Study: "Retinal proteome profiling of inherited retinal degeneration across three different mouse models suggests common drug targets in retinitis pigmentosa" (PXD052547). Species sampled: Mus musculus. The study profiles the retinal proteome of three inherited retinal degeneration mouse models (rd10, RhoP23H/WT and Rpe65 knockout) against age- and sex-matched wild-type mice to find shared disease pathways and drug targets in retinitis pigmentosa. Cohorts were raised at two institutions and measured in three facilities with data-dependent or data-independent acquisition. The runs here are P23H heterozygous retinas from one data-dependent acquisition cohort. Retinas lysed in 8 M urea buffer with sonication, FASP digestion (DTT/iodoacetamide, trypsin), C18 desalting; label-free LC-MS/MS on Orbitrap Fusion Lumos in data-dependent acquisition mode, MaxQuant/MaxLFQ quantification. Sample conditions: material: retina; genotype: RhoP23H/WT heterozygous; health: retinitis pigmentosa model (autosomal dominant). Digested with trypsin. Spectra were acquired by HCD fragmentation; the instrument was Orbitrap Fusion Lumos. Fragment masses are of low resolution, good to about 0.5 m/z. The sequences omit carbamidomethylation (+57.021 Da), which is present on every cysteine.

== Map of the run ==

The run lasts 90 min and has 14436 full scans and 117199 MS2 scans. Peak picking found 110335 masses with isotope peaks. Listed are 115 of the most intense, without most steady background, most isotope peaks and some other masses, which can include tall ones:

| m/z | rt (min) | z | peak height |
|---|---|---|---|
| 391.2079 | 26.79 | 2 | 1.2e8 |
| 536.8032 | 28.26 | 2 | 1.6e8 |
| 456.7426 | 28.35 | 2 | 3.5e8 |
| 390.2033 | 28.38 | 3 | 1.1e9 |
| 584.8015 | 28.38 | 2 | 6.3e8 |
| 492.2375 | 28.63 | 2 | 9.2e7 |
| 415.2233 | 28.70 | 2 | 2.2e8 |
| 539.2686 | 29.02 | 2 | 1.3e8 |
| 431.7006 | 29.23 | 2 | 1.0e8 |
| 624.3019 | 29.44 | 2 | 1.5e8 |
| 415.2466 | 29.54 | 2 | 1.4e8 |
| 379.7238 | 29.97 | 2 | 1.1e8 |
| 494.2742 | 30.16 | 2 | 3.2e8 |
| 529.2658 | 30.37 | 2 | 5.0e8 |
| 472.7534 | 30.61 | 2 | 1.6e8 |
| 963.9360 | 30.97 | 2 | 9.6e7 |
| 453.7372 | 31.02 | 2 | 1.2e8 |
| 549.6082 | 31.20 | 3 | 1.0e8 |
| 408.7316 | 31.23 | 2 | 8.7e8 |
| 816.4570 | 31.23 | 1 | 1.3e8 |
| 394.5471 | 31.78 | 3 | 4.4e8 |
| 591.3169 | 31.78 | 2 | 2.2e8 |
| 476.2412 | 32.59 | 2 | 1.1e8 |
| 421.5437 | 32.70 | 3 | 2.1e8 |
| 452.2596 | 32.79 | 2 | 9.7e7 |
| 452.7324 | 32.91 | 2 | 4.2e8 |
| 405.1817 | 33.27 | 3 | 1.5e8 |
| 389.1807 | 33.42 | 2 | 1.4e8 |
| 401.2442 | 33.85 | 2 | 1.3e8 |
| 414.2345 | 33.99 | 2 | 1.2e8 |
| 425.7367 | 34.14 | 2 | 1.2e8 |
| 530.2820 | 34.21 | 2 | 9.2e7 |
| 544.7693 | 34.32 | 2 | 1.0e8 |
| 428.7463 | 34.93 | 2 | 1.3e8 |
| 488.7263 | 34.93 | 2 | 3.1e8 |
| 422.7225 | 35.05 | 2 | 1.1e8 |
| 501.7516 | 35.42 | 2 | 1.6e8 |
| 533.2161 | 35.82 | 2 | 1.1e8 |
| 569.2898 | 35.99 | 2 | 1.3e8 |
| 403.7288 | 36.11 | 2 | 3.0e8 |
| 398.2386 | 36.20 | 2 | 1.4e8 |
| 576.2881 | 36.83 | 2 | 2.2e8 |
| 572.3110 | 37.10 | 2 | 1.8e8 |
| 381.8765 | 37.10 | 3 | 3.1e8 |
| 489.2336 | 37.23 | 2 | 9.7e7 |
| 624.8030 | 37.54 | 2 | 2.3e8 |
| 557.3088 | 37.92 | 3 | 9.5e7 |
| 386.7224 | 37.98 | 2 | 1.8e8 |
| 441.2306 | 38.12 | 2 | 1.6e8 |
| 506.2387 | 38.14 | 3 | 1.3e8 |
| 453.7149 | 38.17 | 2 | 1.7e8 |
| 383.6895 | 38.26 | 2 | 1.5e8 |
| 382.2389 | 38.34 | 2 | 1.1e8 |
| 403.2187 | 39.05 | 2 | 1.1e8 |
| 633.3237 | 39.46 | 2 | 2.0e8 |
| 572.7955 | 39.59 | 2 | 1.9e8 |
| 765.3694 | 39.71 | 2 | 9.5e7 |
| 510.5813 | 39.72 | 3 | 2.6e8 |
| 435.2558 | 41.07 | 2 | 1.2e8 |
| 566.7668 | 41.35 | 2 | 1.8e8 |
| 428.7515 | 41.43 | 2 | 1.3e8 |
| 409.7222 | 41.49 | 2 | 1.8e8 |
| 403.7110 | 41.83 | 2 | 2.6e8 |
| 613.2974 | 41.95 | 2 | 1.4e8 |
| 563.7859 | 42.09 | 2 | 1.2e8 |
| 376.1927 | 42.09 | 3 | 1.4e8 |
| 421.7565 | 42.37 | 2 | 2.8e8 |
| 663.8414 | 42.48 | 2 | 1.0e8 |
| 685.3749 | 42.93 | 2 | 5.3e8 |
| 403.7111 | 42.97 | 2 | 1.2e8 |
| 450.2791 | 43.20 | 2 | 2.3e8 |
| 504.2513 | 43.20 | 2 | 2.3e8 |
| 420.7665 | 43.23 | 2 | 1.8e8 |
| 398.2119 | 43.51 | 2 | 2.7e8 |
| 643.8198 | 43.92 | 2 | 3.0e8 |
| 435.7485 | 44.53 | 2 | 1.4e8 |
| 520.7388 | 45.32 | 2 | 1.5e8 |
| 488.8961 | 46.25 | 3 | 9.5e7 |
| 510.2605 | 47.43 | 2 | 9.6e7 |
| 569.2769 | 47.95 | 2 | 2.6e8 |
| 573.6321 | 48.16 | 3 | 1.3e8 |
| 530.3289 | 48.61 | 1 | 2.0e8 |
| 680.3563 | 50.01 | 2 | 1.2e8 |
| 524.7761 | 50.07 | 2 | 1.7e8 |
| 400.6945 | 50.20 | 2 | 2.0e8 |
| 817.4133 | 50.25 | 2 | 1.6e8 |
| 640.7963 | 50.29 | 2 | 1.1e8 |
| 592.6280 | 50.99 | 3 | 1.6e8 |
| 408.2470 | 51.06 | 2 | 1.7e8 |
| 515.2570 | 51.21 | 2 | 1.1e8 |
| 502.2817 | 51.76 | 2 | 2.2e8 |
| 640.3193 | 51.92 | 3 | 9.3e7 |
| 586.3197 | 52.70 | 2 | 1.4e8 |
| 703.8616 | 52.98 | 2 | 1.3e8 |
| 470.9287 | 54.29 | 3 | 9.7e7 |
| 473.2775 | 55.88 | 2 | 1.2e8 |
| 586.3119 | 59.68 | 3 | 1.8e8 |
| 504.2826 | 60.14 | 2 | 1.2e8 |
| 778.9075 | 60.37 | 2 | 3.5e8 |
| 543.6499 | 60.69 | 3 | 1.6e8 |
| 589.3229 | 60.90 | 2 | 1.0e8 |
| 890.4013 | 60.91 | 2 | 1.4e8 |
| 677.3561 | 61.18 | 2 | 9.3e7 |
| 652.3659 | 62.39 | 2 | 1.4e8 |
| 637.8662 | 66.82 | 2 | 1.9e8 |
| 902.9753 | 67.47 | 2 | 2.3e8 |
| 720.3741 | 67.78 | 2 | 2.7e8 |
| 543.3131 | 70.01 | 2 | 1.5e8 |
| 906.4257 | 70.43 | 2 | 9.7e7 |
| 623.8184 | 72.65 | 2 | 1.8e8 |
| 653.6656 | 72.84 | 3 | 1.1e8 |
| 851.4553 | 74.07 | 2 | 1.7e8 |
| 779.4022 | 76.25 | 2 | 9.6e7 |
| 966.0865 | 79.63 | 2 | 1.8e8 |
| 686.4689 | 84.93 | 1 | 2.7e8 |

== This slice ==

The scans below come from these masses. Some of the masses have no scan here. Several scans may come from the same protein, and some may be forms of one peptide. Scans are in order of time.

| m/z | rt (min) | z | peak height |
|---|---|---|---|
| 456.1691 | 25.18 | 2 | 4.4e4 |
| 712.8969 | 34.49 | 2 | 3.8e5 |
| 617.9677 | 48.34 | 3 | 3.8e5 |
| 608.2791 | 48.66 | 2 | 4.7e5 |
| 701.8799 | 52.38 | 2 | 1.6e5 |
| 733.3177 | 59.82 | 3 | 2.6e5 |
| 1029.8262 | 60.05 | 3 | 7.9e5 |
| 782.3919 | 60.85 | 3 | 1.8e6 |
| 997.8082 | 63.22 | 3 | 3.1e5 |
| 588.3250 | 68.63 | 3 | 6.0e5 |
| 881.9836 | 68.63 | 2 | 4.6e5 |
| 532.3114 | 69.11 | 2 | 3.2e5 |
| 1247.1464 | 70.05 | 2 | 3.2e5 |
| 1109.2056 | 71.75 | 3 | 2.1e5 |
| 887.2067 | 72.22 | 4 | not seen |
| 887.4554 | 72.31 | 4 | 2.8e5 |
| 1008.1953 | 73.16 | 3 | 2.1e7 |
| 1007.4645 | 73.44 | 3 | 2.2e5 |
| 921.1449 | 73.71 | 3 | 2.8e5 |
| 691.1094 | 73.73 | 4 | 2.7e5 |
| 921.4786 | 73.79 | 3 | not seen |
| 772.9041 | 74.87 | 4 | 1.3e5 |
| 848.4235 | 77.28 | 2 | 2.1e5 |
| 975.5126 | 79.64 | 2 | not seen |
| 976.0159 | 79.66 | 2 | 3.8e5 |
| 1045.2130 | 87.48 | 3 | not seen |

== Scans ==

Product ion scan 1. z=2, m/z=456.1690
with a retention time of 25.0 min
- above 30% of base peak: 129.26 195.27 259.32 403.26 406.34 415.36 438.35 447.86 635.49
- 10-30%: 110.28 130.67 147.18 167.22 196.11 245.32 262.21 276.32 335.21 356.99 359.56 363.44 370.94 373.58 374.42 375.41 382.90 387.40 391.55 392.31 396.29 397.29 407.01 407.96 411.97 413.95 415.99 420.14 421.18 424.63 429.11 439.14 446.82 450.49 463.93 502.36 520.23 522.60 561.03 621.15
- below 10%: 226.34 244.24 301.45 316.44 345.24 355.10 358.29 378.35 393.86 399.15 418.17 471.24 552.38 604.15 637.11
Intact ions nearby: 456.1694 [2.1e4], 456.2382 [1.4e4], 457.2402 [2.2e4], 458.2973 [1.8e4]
Ions assigned: {"635.49": "y5", "259.32": "b2-H2O", "129.26": "y1-H2O", "392.31": "b3", "374.42": "b3-H2O or y3-NH3", "147.18": "y1", "262.21": "y2", "520.23": "y4"}
Best hit: EM[Oxidation]DEEDK (0.99)
From: Translation machinery-associated protein 7 (Tma7, Q8K003)

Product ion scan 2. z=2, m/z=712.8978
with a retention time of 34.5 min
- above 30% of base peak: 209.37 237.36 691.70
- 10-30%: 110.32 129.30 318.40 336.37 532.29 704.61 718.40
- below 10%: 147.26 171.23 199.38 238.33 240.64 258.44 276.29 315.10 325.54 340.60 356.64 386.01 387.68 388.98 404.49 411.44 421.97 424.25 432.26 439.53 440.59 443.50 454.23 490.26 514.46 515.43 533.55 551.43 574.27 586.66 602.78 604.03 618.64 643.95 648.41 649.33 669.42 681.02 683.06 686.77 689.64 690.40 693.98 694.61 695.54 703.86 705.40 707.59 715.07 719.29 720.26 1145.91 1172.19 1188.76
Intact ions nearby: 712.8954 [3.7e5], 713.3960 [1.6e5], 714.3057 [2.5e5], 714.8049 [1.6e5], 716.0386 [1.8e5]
Ions assigned: {"237.36": "b2", "209.37": "a2", "718.40": "y6", "336.37": "b3", "532.29": "y4", "129.30": "y1-H2O", "318.40": "b3-H2O", "404.49": "y3", "690.40": "b6-NH3", "147.26": "y1", "276.29": "y2", "514.46": "y4-H2O", "1188.76": "y10", "707.59": "b6", "490.26": "b4-NH3", "719.29": "y6 13C", "689.64": "b6-H2O"}
Best hit: HVVK[Carbamyl]SISVQQEK (0.85)
From: ATP synthase peripheral stalk subunit b, mitochondrial (Atp5pb, Q9CQQ7)

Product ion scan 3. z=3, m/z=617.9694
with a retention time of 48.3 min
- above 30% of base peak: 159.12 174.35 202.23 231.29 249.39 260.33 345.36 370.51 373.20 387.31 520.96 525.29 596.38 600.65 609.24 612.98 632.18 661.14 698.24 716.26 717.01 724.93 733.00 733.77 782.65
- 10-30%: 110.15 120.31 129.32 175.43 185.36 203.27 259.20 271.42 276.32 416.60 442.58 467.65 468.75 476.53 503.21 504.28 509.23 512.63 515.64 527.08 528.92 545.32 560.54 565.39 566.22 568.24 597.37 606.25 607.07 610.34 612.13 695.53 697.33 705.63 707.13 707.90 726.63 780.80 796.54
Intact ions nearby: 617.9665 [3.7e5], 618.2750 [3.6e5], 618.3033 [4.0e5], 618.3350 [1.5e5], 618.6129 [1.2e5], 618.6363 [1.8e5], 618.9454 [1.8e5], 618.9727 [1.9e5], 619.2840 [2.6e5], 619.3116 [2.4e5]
Ions assigned: {"202.23": "b2", "733.00": "y14++", "632.18": "y12++", "782.65": "y15++", "260.33": "y2", "568.24": "y10++", "697.33": "y13++", "612.13": "p-H2O+++", "110.15": "Imm-H"}
Best hit: NSSVAMGASLAHSEYSLK (0.99)
From: Copper homeostasis protein cutC homolog (Cutc, Q9D8X1)

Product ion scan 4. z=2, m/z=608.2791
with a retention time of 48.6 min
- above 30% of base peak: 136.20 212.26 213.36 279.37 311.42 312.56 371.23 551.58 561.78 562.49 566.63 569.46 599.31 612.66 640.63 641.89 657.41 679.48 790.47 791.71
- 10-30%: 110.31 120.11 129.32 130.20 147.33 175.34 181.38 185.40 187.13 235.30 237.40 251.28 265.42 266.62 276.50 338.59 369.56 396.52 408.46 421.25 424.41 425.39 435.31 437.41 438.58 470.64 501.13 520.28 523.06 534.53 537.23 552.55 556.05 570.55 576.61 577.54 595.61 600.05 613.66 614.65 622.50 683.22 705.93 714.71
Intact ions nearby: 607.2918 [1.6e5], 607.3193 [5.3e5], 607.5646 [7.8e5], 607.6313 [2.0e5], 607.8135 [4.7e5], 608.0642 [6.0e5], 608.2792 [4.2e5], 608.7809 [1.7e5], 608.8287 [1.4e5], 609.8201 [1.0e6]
Ions assigned: {"566.63": "y4", "679.48": "y5", "279.37": "b2", "599.31": "p-H2O++", "408.46": "b3", "251.28": "a2", "437.41": "y3", "537.23": "b4", "175.34": "y1"}
Best hit: YDEEIEVYR (0.99)
From: Transmembrane protein 201 (Tmem201, A2A8U2)

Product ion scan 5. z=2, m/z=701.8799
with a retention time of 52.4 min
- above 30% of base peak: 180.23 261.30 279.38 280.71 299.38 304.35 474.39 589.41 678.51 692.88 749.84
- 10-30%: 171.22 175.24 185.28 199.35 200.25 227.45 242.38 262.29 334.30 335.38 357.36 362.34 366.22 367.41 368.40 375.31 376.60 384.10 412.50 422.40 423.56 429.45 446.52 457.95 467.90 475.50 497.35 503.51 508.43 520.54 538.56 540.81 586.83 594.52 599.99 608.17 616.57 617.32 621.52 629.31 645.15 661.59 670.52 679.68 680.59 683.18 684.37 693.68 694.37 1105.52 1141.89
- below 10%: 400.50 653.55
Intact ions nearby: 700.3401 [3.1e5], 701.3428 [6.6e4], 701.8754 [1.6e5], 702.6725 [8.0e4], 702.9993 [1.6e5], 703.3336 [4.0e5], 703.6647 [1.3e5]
Ions assigned: {"299.38": "b3", "678.51": "y6", "692.88": "p-H2O++", "304.35": "y2-H2O", "508.43": "y4", "171.22": "b2", "679.68": "y6 13C", "175.24": "y1", "375.31": "y7++", "621.52": "y5", "412.50": "b4"}
Best hit: VAQIQNAGLGEFR (0.95)
From: Pre-mRNA-splicing factor ISY1 homolog (Isy1, Q69ZQ2)

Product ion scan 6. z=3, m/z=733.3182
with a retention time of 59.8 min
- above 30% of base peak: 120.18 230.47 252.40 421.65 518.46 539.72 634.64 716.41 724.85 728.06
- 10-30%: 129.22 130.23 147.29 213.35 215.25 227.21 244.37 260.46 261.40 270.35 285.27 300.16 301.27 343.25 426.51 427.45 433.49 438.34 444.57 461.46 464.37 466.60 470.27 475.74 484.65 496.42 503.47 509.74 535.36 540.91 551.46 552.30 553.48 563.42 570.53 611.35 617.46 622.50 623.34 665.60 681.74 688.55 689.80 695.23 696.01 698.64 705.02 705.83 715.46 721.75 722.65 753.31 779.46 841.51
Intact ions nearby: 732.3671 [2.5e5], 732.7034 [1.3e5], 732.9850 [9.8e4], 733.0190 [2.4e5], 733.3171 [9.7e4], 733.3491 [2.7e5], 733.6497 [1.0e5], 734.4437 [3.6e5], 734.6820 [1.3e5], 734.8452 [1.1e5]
Ions assigned: {"728.06": "y13++", "230.47": "b2", "518.46": "y4", "426.51": "b4-H2O", "444.57": "b4", "147.29": "y1", "343.25": "b3", "244.37": "y2-NH3"}
Best hit: DNLTLWTSDM[Oxidation]QGDGEEQNK with an M+1 precursor (0.90)
From: 14-3-3 protein epsilon (Ywhae, P62259)

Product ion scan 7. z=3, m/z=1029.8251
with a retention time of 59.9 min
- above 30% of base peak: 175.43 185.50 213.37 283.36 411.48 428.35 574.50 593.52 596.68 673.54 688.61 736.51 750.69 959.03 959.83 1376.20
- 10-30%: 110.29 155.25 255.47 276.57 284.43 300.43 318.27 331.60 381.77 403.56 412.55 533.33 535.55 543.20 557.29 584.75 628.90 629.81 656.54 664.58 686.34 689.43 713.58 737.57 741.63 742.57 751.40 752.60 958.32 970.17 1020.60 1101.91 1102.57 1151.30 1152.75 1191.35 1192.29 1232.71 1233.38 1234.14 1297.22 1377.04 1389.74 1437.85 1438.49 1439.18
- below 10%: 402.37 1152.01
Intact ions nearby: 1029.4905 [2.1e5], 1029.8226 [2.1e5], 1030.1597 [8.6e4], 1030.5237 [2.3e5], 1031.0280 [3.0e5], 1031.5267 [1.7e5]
Ions assigned: {"596.68": "y11++", "574.50": "b10++", "213.37": "b2", "1297.22": "y23++", "1233.38": "y22++", "1192.29": "y11", "1438.49": "y26++", "110.29": "Imm-H", "1389.74": "y25++", "1101.91": "y20++", "1020.60": "y19++ or a9", "1152.01": "y21++"}
Best hit: VLPGQQYVYVLHANEPSPGEGDSN[Deamidated]CVTR (0.35); VLPGQQYVYVLHAN[Deamidated]EPSPGEGDSNCVTR (0.25); VLPGQQYVYVLHANEPSPGEGDSNCVTR with an M+1 precursor (0.05)
From: Ceruloplasmin (Cp, Q61147), if the peptide is right

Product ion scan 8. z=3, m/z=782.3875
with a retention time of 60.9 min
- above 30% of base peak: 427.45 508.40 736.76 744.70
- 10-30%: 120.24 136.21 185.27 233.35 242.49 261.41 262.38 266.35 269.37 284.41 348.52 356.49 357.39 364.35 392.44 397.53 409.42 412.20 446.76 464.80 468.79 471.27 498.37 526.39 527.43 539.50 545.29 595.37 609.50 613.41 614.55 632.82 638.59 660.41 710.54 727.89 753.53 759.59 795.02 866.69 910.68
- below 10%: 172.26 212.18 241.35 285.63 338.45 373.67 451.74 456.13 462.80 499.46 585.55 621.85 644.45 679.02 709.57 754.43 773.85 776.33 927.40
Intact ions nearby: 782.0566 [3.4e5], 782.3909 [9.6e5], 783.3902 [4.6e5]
Ions assigned: {"744.70": "y22+++ or b16-H2O++", "427.45": "b6", "508.40": "b7-H2O", "539.50": "y5", "284.41": "y2", "356.49": "b5", "409.42": "b6-H2O", "526.39": "b7", "397.53": "y3", "269.37": "b4", "613.41": "b8", "120.24": "Imm-F", "638.59": "y6", "136.21": "Imm-Y", "266.35": "y2-H2O", "753.53": "y7 or b16++", "910.68": "y17++ or y9-NH3", "710.54": "b9", "212.18": "b3", "338.45": "b5-H2O"}
Best hit: GGPGSAVSPYPSFN[Deamidated]VSSDVAALHK (0.70); GGPGSAVSPYPSFNVSSDVAALHK with an M+1 precursor (0.15)
Deamidation and a 13C precursor both add about 1 Da.
From: Annexin A1 (Anxa1, P10107)

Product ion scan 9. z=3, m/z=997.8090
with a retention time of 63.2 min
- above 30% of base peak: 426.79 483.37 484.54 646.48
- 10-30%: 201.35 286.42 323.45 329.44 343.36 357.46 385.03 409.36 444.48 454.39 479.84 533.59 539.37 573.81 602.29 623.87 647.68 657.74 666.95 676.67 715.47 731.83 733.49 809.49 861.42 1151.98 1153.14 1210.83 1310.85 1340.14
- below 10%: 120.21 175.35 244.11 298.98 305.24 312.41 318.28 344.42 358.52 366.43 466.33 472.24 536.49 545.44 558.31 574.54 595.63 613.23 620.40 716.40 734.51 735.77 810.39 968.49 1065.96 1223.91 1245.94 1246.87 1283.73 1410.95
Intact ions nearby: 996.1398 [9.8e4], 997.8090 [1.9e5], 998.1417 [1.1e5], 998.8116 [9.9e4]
Ions assigned: {"483.37": "y5", "646.48": "y6", "484.54": "y5 13C", "323.45": "b3", "1210.83": "y11", "329.44": "y3", "666.95": "b13++", "479.84": "b9++", "715.47": "b7-H2O", "733.49": "b7", "809.49": "y7", "861.42": "b8", "409.36": "y4-NH3", "602.29": "b6-H2O", "533.59": "b5", "573.81": "b11++", "734.51": "b7 13C", "1245.94": "b12 or b23-H2O++", "620.40": "b6", "305.24": "b3-H2O", "120.21": "Imm-F", "810.39": "y7 13C", "1065.96": "y20++", "312.41": "y3-NH3", "466.33": "y5-NH3", "175.35": "y1", "545.44": "b10++", "1410.95": "y13"}
Best hit: GQHPLSIQPMGVSFTAENEGTYYGPPGR with an M+1 precursor (0.85)
From: Ceruloplasmin (Cp, Q61147)

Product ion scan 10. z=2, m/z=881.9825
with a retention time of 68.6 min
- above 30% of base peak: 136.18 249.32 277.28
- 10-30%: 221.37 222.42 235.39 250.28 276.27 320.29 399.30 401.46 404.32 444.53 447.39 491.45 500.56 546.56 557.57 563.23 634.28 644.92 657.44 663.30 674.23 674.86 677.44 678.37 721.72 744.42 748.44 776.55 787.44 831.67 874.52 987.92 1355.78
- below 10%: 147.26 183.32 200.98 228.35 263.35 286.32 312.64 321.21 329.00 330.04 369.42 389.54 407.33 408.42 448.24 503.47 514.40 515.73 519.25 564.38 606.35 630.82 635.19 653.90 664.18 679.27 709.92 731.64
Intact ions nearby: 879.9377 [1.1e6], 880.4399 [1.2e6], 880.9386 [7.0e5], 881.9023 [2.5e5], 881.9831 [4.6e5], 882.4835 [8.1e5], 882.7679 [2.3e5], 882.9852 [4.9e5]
Ions assigned: {"277.28": "b2", "249.32": "a2", "136.18": "Imm-Y", "546.56": "y4", "447.39": "y3", "663.30": "b6", "874.52": "y7", "776.55": "b7", "787.44": "y6", "491.45": "b4", "657.44": "y5-NH3", "987.92": "y8", "276.27": "y2", "606.35": "b5", "664.18": "b6 13C", "448.24": "y3 13C", "147.26": "y1"}
Best hit: IYVDDGLISLQVK[Carbamyl]EK (0.90)
From: Pyruvate kinase PKM (Pkm, P52480)

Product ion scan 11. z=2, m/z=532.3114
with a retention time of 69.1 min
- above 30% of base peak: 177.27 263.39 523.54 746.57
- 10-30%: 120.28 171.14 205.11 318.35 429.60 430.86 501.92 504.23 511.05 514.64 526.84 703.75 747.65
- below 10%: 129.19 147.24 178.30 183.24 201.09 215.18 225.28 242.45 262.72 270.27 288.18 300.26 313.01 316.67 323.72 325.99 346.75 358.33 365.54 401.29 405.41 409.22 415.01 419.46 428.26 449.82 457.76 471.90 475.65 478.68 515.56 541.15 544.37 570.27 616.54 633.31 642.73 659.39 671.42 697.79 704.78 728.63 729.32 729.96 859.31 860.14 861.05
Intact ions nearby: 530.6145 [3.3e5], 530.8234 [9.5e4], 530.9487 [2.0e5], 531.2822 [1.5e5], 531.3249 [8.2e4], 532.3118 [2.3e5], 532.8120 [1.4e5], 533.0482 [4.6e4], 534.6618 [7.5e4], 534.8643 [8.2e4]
Ions assigned: {"746.57": "y6", "177.27": "a2", "523.54": "p-H2O++", "120.28": "Imm-F", "205.11": "b2", "318.35": "y2 or b3", "747.65": "y6 13C", "147.24": "y1", "544.37": "y4", "633.31": "b6", "129.19": "y1-H2O", "405.41": "b4"}
Best hit: GFLSDLLK[Carbamyl]K (0.90)
From: Calretinin (Calb2, Q08331)

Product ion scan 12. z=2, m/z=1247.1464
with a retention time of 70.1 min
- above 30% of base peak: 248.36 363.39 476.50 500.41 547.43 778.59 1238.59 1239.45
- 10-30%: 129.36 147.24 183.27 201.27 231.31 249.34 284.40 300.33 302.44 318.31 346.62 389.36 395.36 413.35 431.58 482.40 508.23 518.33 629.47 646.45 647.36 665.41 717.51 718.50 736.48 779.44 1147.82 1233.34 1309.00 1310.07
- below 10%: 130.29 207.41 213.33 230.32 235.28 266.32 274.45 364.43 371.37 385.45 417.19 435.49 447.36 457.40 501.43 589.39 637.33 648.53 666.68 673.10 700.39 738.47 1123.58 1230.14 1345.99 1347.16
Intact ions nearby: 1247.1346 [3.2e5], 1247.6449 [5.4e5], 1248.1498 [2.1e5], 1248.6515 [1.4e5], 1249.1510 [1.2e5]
Ions assigned: {"248.36": "y2", "1238.59": "p-H2O++", "547.43": "y5", "500.41": "b5-H2O", "778.59": "y14++", "476.50": "y4", "363.39": "y3", "629.47": "y6-NH3", "718.50": "b7-H2O", "284.40": "b3-H2O", "518.33": "b5", "647.36": "b6-H2O", "413.35": "b4-H2O", "665.41": "b6", "717.51": "y7", "302.44": "b3", "231.31": "y2-NH3", "736.48": "b7", "201.27": "b2", "129.36": "y1-H2O", "646.45": "y6", "147.24": "y1", "183.27": "b2-H2O", "501.43": "b5-H2O 13C", "230.32": "y2-H2O", "1345.99": "y12", "364.43": "y3 13C", "648.53": "b6-H2O 13C", "637.33": "a6", "274.45": "a3", "1347.16": "y12 13C"}
Best hit: EATESFASDPILYRPVAVALDTK (0.99)
From: Pyruvate kinase PKM (Pkm, P52480)

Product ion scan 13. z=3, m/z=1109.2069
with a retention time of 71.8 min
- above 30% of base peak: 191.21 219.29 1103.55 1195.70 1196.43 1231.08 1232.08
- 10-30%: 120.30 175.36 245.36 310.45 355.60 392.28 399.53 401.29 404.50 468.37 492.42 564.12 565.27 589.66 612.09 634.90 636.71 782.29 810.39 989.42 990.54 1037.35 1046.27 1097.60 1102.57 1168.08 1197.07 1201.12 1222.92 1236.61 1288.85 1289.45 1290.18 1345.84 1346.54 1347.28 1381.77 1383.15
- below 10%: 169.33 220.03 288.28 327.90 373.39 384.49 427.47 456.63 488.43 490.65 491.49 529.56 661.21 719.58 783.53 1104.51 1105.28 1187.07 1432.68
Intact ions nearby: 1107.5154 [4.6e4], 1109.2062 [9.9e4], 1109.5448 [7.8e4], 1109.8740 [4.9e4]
Ions assigned: {"1195.70": "y22++", "1231.08": "y23++", "219.29": "b2", "1103.55": "p-H2O+++", "191.21": "a2", "1046.27": "y19++", "1381.77": "y26++", "1346.54": "y25++", "120.30": "Imm-F", "1222.92": "y12 or b23++", "1288.85": "y24++", "401.29": "y3", "612.09": "y12++", "492.42": "y9++", "175.36": "y1", "1432.68": "y27++"}
Best hit: AFEDTADDAGELIEERPPFPAATAPLAQ[Deamidated]PER (0.50)
From: Splicing regulator ARVCF (Arvcf, P98203), if the peptide is right

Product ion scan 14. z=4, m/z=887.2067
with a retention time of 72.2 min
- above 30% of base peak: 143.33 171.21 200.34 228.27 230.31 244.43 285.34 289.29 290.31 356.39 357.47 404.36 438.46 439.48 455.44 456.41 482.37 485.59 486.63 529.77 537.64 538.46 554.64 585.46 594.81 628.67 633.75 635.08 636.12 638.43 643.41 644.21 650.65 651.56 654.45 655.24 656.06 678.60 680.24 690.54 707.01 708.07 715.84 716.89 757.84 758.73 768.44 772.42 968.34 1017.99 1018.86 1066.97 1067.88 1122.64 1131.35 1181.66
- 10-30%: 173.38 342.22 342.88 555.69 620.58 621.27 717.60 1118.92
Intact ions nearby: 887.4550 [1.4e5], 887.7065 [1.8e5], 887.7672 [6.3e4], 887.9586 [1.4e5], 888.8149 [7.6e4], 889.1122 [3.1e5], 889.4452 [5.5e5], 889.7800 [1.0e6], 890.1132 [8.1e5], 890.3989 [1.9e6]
Ions assigned: {"554.64": "b6", "244.43": "y2", "455.44": "b5", "143.33": "a2", "1066.97": "y19++", "228.27": "b3", "171.21": "b2", "200.34": "a3", "482.37": "y4", "555.69": "b6 13C", "342.22": "b4"}
Best hit: AVGNIVTGTDEQTQVVLNCDALSHFPALLTHPK (0.90)
From: Importin subunit alpha-3 (Kpna4, O35343)

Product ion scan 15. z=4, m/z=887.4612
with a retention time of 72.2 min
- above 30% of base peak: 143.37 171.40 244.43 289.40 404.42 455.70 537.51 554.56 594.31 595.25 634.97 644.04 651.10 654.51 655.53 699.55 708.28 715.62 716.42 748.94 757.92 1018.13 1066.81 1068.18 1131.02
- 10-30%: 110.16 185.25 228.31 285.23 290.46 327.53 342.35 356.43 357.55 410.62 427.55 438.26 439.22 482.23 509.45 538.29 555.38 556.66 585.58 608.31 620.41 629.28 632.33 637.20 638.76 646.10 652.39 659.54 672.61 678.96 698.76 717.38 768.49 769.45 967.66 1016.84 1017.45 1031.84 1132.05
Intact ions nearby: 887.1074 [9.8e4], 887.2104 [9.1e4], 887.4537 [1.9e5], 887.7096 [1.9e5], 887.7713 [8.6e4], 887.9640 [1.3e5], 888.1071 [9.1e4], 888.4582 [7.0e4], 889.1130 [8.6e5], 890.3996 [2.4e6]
Ions assigned: {"554.56": "b6", "1066.81": "y19++", "244.43": "y2", "171.40": "b2", "143.37": "a2", "1131.02": "y20++", "1017.45": "y18++", "228.31": "b3", "110.16": "Imm-H", "342.35": "b4", "555.38": "b6 13C", "967.66": "y17++"}
Best hit: AVGNIVTGTDEQTQVVLNCDALSHFPALLTHPK with an M+1 precursor (0.80)
From: Importin subunit alpha-3 (Kpna4, O35343), if the peptide is right

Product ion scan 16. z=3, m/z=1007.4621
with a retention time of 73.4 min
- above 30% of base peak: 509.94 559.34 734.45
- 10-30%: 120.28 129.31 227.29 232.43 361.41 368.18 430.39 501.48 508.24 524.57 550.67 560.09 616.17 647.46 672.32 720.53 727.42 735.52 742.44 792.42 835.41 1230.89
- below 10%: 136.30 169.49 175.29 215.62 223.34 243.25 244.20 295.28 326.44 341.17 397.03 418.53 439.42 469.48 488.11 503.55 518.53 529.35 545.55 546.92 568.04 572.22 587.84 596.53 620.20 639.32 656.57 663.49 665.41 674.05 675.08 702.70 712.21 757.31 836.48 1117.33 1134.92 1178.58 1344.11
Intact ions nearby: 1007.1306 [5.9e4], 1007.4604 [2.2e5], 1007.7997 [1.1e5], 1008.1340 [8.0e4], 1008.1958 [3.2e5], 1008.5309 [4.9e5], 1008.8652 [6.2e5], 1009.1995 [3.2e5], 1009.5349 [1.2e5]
Ions assigned: {"734.45": "y6", "735.52": "y6 13C", "727.42": "y13++", "120.28": "Imm-F", "508.24": "y4", "232.43": "y2", "835.41": "y7", "361.41": "y3", "712.21": "b6", "243.25": "b2", "175.29": "y1", "836.48": "y7 13C", "587.84": "b10++", "136.30": "Imm-Y", "418.53": "y7++", "1178.58": "y11"}
Best hit: LEKPN[Deamidated]EGYLEFFVDCSANATPEFEGR (0.65); LEKPNEGYLEFFVDCSANATPEFEGR with an M+1 precursor (0.10)
Deamidation and a 13C precursor both add about 1 Da.
From: Exosome complex exonuclease RRP42 (Exosc7, Q9D0M0), if the peptide is right

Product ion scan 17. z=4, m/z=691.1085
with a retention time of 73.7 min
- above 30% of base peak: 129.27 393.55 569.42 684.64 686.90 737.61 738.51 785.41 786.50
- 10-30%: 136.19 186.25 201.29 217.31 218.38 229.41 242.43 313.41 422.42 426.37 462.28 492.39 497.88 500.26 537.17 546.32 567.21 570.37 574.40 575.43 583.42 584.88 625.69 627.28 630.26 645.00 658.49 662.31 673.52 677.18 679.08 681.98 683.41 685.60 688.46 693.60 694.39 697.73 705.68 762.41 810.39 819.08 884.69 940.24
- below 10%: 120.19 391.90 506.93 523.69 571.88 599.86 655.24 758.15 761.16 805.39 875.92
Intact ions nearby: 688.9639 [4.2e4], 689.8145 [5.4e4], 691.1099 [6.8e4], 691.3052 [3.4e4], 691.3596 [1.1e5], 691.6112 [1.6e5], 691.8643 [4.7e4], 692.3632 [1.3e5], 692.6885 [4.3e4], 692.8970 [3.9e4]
Ions assigned: {"785.41": "y7", "686.90": "p-H2O++++", "737.61": "y13++ or b13++", "684.64": "y6", "786.50": "y7 13C", "393.55": "y7++", "129.27": "y1-H2O", "569.42": "y5", "422.42": "y4", "136.19": "Imm-Y", "685.60": "y6 13C", "819.08": "b14++", "697.73": "b6", "884.69": "y8", "218.38": "y2", "201.29": "a2 or y2-NH3", "645.00": "b11++ or y11++", "229.41": "b2", "583.42": "b5", "673.52": "y12++", "120.19": "Imm-F", "875.92": "b15++"}
Best hit: DLKPENLLIDHQGYIQVTDFGFAK (0.99)
From: cAMP-dependent protein kinase catalytic subunit beta (Prkacb, P68181)

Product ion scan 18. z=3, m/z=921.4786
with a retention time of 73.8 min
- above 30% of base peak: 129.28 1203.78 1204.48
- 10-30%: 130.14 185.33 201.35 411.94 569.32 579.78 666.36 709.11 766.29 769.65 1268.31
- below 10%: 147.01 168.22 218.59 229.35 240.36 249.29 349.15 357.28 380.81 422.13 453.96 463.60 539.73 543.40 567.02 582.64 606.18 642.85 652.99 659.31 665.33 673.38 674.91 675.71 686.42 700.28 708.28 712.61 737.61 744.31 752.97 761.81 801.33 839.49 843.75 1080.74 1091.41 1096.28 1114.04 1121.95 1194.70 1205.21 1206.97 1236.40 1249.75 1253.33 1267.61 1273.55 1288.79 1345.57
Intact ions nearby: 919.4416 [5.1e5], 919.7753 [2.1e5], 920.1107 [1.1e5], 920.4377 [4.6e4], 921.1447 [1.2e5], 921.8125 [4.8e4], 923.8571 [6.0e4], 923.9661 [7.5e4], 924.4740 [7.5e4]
Ions assigned: {"129.28": "y1-H2O", "709.11": "b12++", "569.32": "y5", "666.36": "y6-H2O", "737.61": "y13++ or b13++", "700.28": "b12-H2O++ or b12-NH3++", "357.28": "b3", "422.13": "y4", "1345.57": "y12", "147.01": "y1", "349.15": "b6++", "673.38": "y12++"}
Best hit: DLKPENLLIDHQGYIQVTDFGFAK with an M+1 precursor (0.45); DLKPENLLIDHQ[Deamidated]GYIQVTDFGFAK (0.10); DLKPENLLIDHQGYIQ[Deamidated]VTDFGFAK (0.05)
From: cAMP-dependent protein kinase catalytic subunit beta (Prkacb, P68181), if the peptide is right

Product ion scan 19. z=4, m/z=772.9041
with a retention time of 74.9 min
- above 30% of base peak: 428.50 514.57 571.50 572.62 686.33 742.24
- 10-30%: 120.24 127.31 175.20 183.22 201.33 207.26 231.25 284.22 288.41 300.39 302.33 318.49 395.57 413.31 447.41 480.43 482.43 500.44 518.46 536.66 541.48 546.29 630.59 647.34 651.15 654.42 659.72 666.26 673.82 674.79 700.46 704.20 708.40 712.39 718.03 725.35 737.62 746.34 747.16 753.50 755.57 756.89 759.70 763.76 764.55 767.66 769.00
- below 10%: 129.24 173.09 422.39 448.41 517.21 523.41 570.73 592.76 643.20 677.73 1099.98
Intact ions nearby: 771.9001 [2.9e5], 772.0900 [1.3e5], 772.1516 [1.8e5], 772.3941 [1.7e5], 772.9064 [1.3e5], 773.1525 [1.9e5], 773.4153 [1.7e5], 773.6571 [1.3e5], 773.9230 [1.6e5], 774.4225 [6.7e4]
Ions assigned: {"571.50": "y5", "514.57": "y4", "572.62": "y5 13C", "120.24": "Imm-F", "518.46": "b5", "183.22": "b2-H2O", "201.33": "b2", "175.20": "y1", "413.31": "b4-H2O", "500.44": "b5-H2O", "284.22": "b3-H2O", "288.41": "y2", "302.33": "b3", "536.66": "y9++"}
Best hit: EATESFASDPILYRPVAVALDTK[Carbamyl]GPEIR (0.40)
From: Pyruvate kinase PKM (Pkm, P52480), if the peptide is right

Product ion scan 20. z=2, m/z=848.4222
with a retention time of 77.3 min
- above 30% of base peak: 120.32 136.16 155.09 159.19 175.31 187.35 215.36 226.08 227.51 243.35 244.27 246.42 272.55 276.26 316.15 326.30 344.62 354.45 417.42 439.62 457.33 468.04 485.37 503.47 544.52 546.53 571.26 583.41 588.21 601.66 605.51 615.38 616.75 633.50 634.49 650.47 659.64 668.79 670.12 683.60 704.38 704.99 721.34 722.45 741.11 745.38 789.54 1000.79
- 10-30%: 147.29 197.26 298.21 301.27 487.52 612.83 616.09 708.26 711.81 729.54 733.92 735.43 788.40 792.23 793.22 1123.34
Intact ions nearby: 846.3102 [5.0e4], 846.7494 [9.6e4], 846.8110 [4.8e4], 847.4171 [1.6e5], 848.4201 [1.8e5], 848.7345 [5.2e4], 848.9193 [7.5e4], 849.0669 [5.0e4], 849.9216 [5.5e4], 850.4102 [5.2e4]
Ions assigned: {"633.50": "b5", "659.64": "y5", "417.42": "y3", "175.31": "y1", "246.42": "y2", "243.35": "b2", "120.32": "Imm-F", "215.36": "a2", "546.53": "y4"}
Best hit: ELENFFQELEK[Carbamyl]AR (0.90)
From: Calretinin (Calb2, Q08331)

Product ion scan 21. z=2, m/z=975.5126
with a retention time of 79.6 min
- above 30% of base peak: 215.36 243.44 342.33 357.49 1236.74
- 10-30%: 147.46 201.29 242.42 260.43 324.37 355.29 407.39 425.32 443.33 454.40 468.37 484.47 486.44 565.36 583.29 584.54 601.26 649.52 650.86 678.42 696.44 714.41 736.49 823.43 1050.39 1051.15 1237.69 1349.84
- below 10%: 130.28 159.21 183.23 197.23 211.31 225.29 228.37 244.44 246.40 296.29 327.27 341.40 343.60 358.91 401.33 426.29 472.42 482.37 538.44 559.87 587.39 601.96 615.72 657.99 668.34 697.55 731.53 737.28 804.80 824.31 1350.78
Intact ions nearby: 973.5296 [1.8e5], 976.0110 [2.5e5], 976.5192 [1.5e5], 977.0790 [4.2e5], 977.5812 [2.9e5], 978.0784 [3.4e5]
Ions assigned: {"357.49": "y3", "243.44": "b2", "215.36": "a2", "1236.74": "y10", "342.33": "b3", "696.44": "b7-H2O", "486.44": "y4", "736.49": "y6", "1237.69": "y10 13C", "649.52": "y5", "583.29": "b6-H2O", "714.41": "b7", "443.33": "b4", "823.43": "y7", "425.32": "b4-H2O", "324.37": "b3-H2O", "468.37": "y4-H2O", "260.43": "y2", "147.46": "y1", "601.26": "b6", "1349.84": "y11", "242.42": "y2-H2O", "482.37": "b5-H2O", "824.31": "y7 13C", "225.29": "b2-H2O", "472.42": "a5", "130.28": "y1-NH3", "697.55": "b7-H2O 13C", "1350.78": "y11 13C", "159.21": "Imm-W"}
Best hit: ELVTGTLWNLSSYEPLK (0.99)
From: Splicing regulator ARVCF (Arvcf, P98203)

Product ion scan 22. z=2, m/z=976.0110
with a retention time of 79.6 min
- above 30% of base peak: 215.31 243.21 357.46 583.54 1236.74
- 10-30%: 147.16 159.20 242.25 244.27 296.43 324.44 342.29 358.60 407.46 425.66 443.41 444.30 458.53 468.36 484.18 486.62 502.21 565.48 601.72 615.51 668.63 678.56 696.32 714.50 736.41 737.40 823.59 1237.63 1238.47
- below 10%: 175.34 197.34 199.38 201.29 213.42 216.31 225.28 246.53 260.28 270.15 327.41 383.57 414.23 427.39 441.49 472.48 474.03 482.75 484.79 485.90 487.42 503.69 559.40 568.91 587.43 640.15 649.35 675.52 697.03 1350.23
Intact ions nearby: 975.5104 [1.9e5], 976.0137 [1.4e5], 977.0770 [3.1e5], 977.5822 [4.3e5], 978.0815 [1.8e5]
Against scan 21, the neutral mass is about 1.00 Da heavier. Shared peaks include scan 21's b7, y1, y2, y3, y4, y5, y6 and y7.
Ions assigned: {"357.46": "y3", "243.21": "b2", "215.31": "a2", "583.54": "b6-H2O", "486.62": "y4", "342.29": "b3", "696.32": "b7-H2O", "823.59": "y7", "358.60": "y3 13C", "714.50": "b7", "736.41": "y6", "443.41": "b4", "159.20": "Imm-W", "147.16": "y1", "468.36": "y4-H2O", "242.25": "y2-H2O", "324.44": "b3-H2O", "472.48": "a5", "225.28": "b2-H2O", "260.28": "y2", "649.35": "y5"}
Best hit: ELVTGTLWN[Deamidated]LSSYEPLK (0.50); ELVTGTLWNLSSYEPLK with an M+1 precursor (0.45)
Deamidation and a 13C precursor both add about 1 Da.
From: Splicing regulator ARVCF (Arvcf, P98203)

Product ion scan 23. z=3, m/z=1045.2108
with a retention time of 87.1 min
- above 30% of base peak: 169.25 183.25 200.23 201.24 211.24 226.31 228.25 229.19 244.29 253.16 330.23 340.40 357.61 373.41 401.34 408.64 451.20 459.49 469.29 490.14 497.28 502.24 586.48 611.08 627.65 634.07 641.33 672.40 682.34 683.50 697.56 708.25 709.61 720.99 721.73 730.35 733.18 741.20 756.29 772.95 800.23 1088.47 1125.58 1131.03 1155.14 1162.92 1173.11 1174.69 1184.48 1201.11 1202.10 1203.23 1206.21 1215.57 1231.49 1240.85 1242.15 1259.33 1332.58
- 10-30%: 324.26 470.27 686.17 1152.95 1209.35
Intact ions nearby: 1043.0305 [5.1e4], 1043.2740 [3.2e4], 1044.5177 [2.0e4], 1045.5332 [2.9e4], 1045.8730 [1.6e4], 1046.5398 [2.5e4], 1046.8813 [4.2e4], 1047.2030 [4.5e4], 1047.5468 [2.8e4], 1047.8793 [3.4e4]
Ions assigned: no assignments
Best hit: no confident match

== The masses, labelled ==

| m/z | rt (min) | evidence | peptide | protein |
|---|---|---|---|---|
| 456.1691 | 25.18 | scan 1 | EM[Oxidation]DEEDK | Tma7 |
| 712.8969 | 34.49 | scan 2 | HVVK[Carbamyl]SISVQQEK | Atp5pb |
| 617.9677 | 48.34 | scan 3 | NSSVAMGASLAHSEYSLK | Cutc |
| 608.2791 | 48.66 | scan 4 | YDEEIEVYR | Tmem201 |
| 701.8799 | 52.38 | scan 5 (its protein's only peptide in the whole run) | VAQIQNAGLGEFR | Isy1 (rests on one peptide) |
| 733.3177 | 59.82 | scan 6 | DNLTLWTSDM[Oxidation]QGDGEEQNK with an M+1 precursor | Ywhae |
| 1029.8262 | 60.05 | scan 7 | VLPGQQYVYVLHANEPSPGEGDSN[Deamidated]CVTR (only a guess) | Cp, if the peptide is right |
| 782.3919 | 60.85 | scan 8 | GGPGSAVSPYPSFN[Deamidated]VSSDVAALHK (uncertain) | Anxa1 |
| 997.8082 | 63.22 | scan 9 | GQHPLSIQPMGVSFTAENEGTYYGPPGR with an M+1 precursor | Cp |
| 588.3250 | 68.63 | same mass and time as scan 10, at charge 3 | IYVDDGLISLQVK[Carbamyl]EK | Pkm |
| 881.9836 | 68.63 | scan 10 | IYVDDGLISLQVK[Carbamyl]EK | Pkm |
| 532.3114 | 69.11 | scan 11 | GFLSDLLK[Carbamyl]K | Calb2 |
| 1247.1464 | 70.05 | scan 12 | EATESFASDPILYRPVAVALDTK | Pkm |
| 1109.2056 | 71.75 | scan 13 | AFEDTADDAGELIEERPPFPAATAPLAQ[Deamidated]PER (only a guess) | Arvcf, if the peptide is right |
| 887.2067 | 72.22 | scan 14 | AVGNIVTGTDEQTQVVLNCDALSHFPALLTHPK | Kpna4 |
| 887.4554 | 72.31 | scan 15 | AVGNIVTGTDEQTQVVLNCDALSHFPALLTHPK with an M+1 precursor (uncertain) | Kpna4, if the peptide is right |
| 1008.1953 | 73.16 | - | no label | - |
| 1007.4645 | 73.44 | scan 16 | LEKPN[Deamidated]EGYLEFFVDCSANATPEFEGR (uncertain) | Exosc7, if the peptide is right |
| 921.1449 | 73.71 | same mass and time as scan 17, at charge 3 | DLKPENLLIDHQGYIQVTDFGFAK | Prkacb |
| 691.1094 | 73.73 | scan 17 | DLKPENLLIDHQGYIQVTDFGFAK | Prkacb |
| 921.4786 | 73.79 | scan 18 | DLKPENLLIDHQGYIQVTDFGFAK with an M+1 precursor (only a guess) | Prkacb, if the peptide is right |
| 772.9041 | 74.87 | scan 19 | EATESFASDPILYRPVAVALDTK[Carbamyl]GPEIR (only a guess) | Pkm, if the peptide is right |
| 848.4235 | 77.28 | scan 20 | ELENFFQELEK[Carbamyl]AR | Calb2 |
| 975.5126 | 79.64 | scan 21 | ELVTGTLWNLSSYEPLK | Arvcf |
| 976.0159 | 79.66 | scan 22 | ELVTGTLWN[Deamidated]LSSYEPLK (uncertain) | Arvcf |
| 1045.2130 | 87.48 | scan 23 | no label | - |

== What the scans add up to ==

- Scans 10 and 12: 2 peptides of Pyruvate kinase PKM (Pkm, P52480). These scans cover residues 93-115 and 174-188 of its 531 residues. Scan 19 may belong here too.
- Scans 11 and 20: 2 peptides of Calretinin (Calb2, Q08331). These scans cover residues 40-52 and 134-142 of its 271 residues.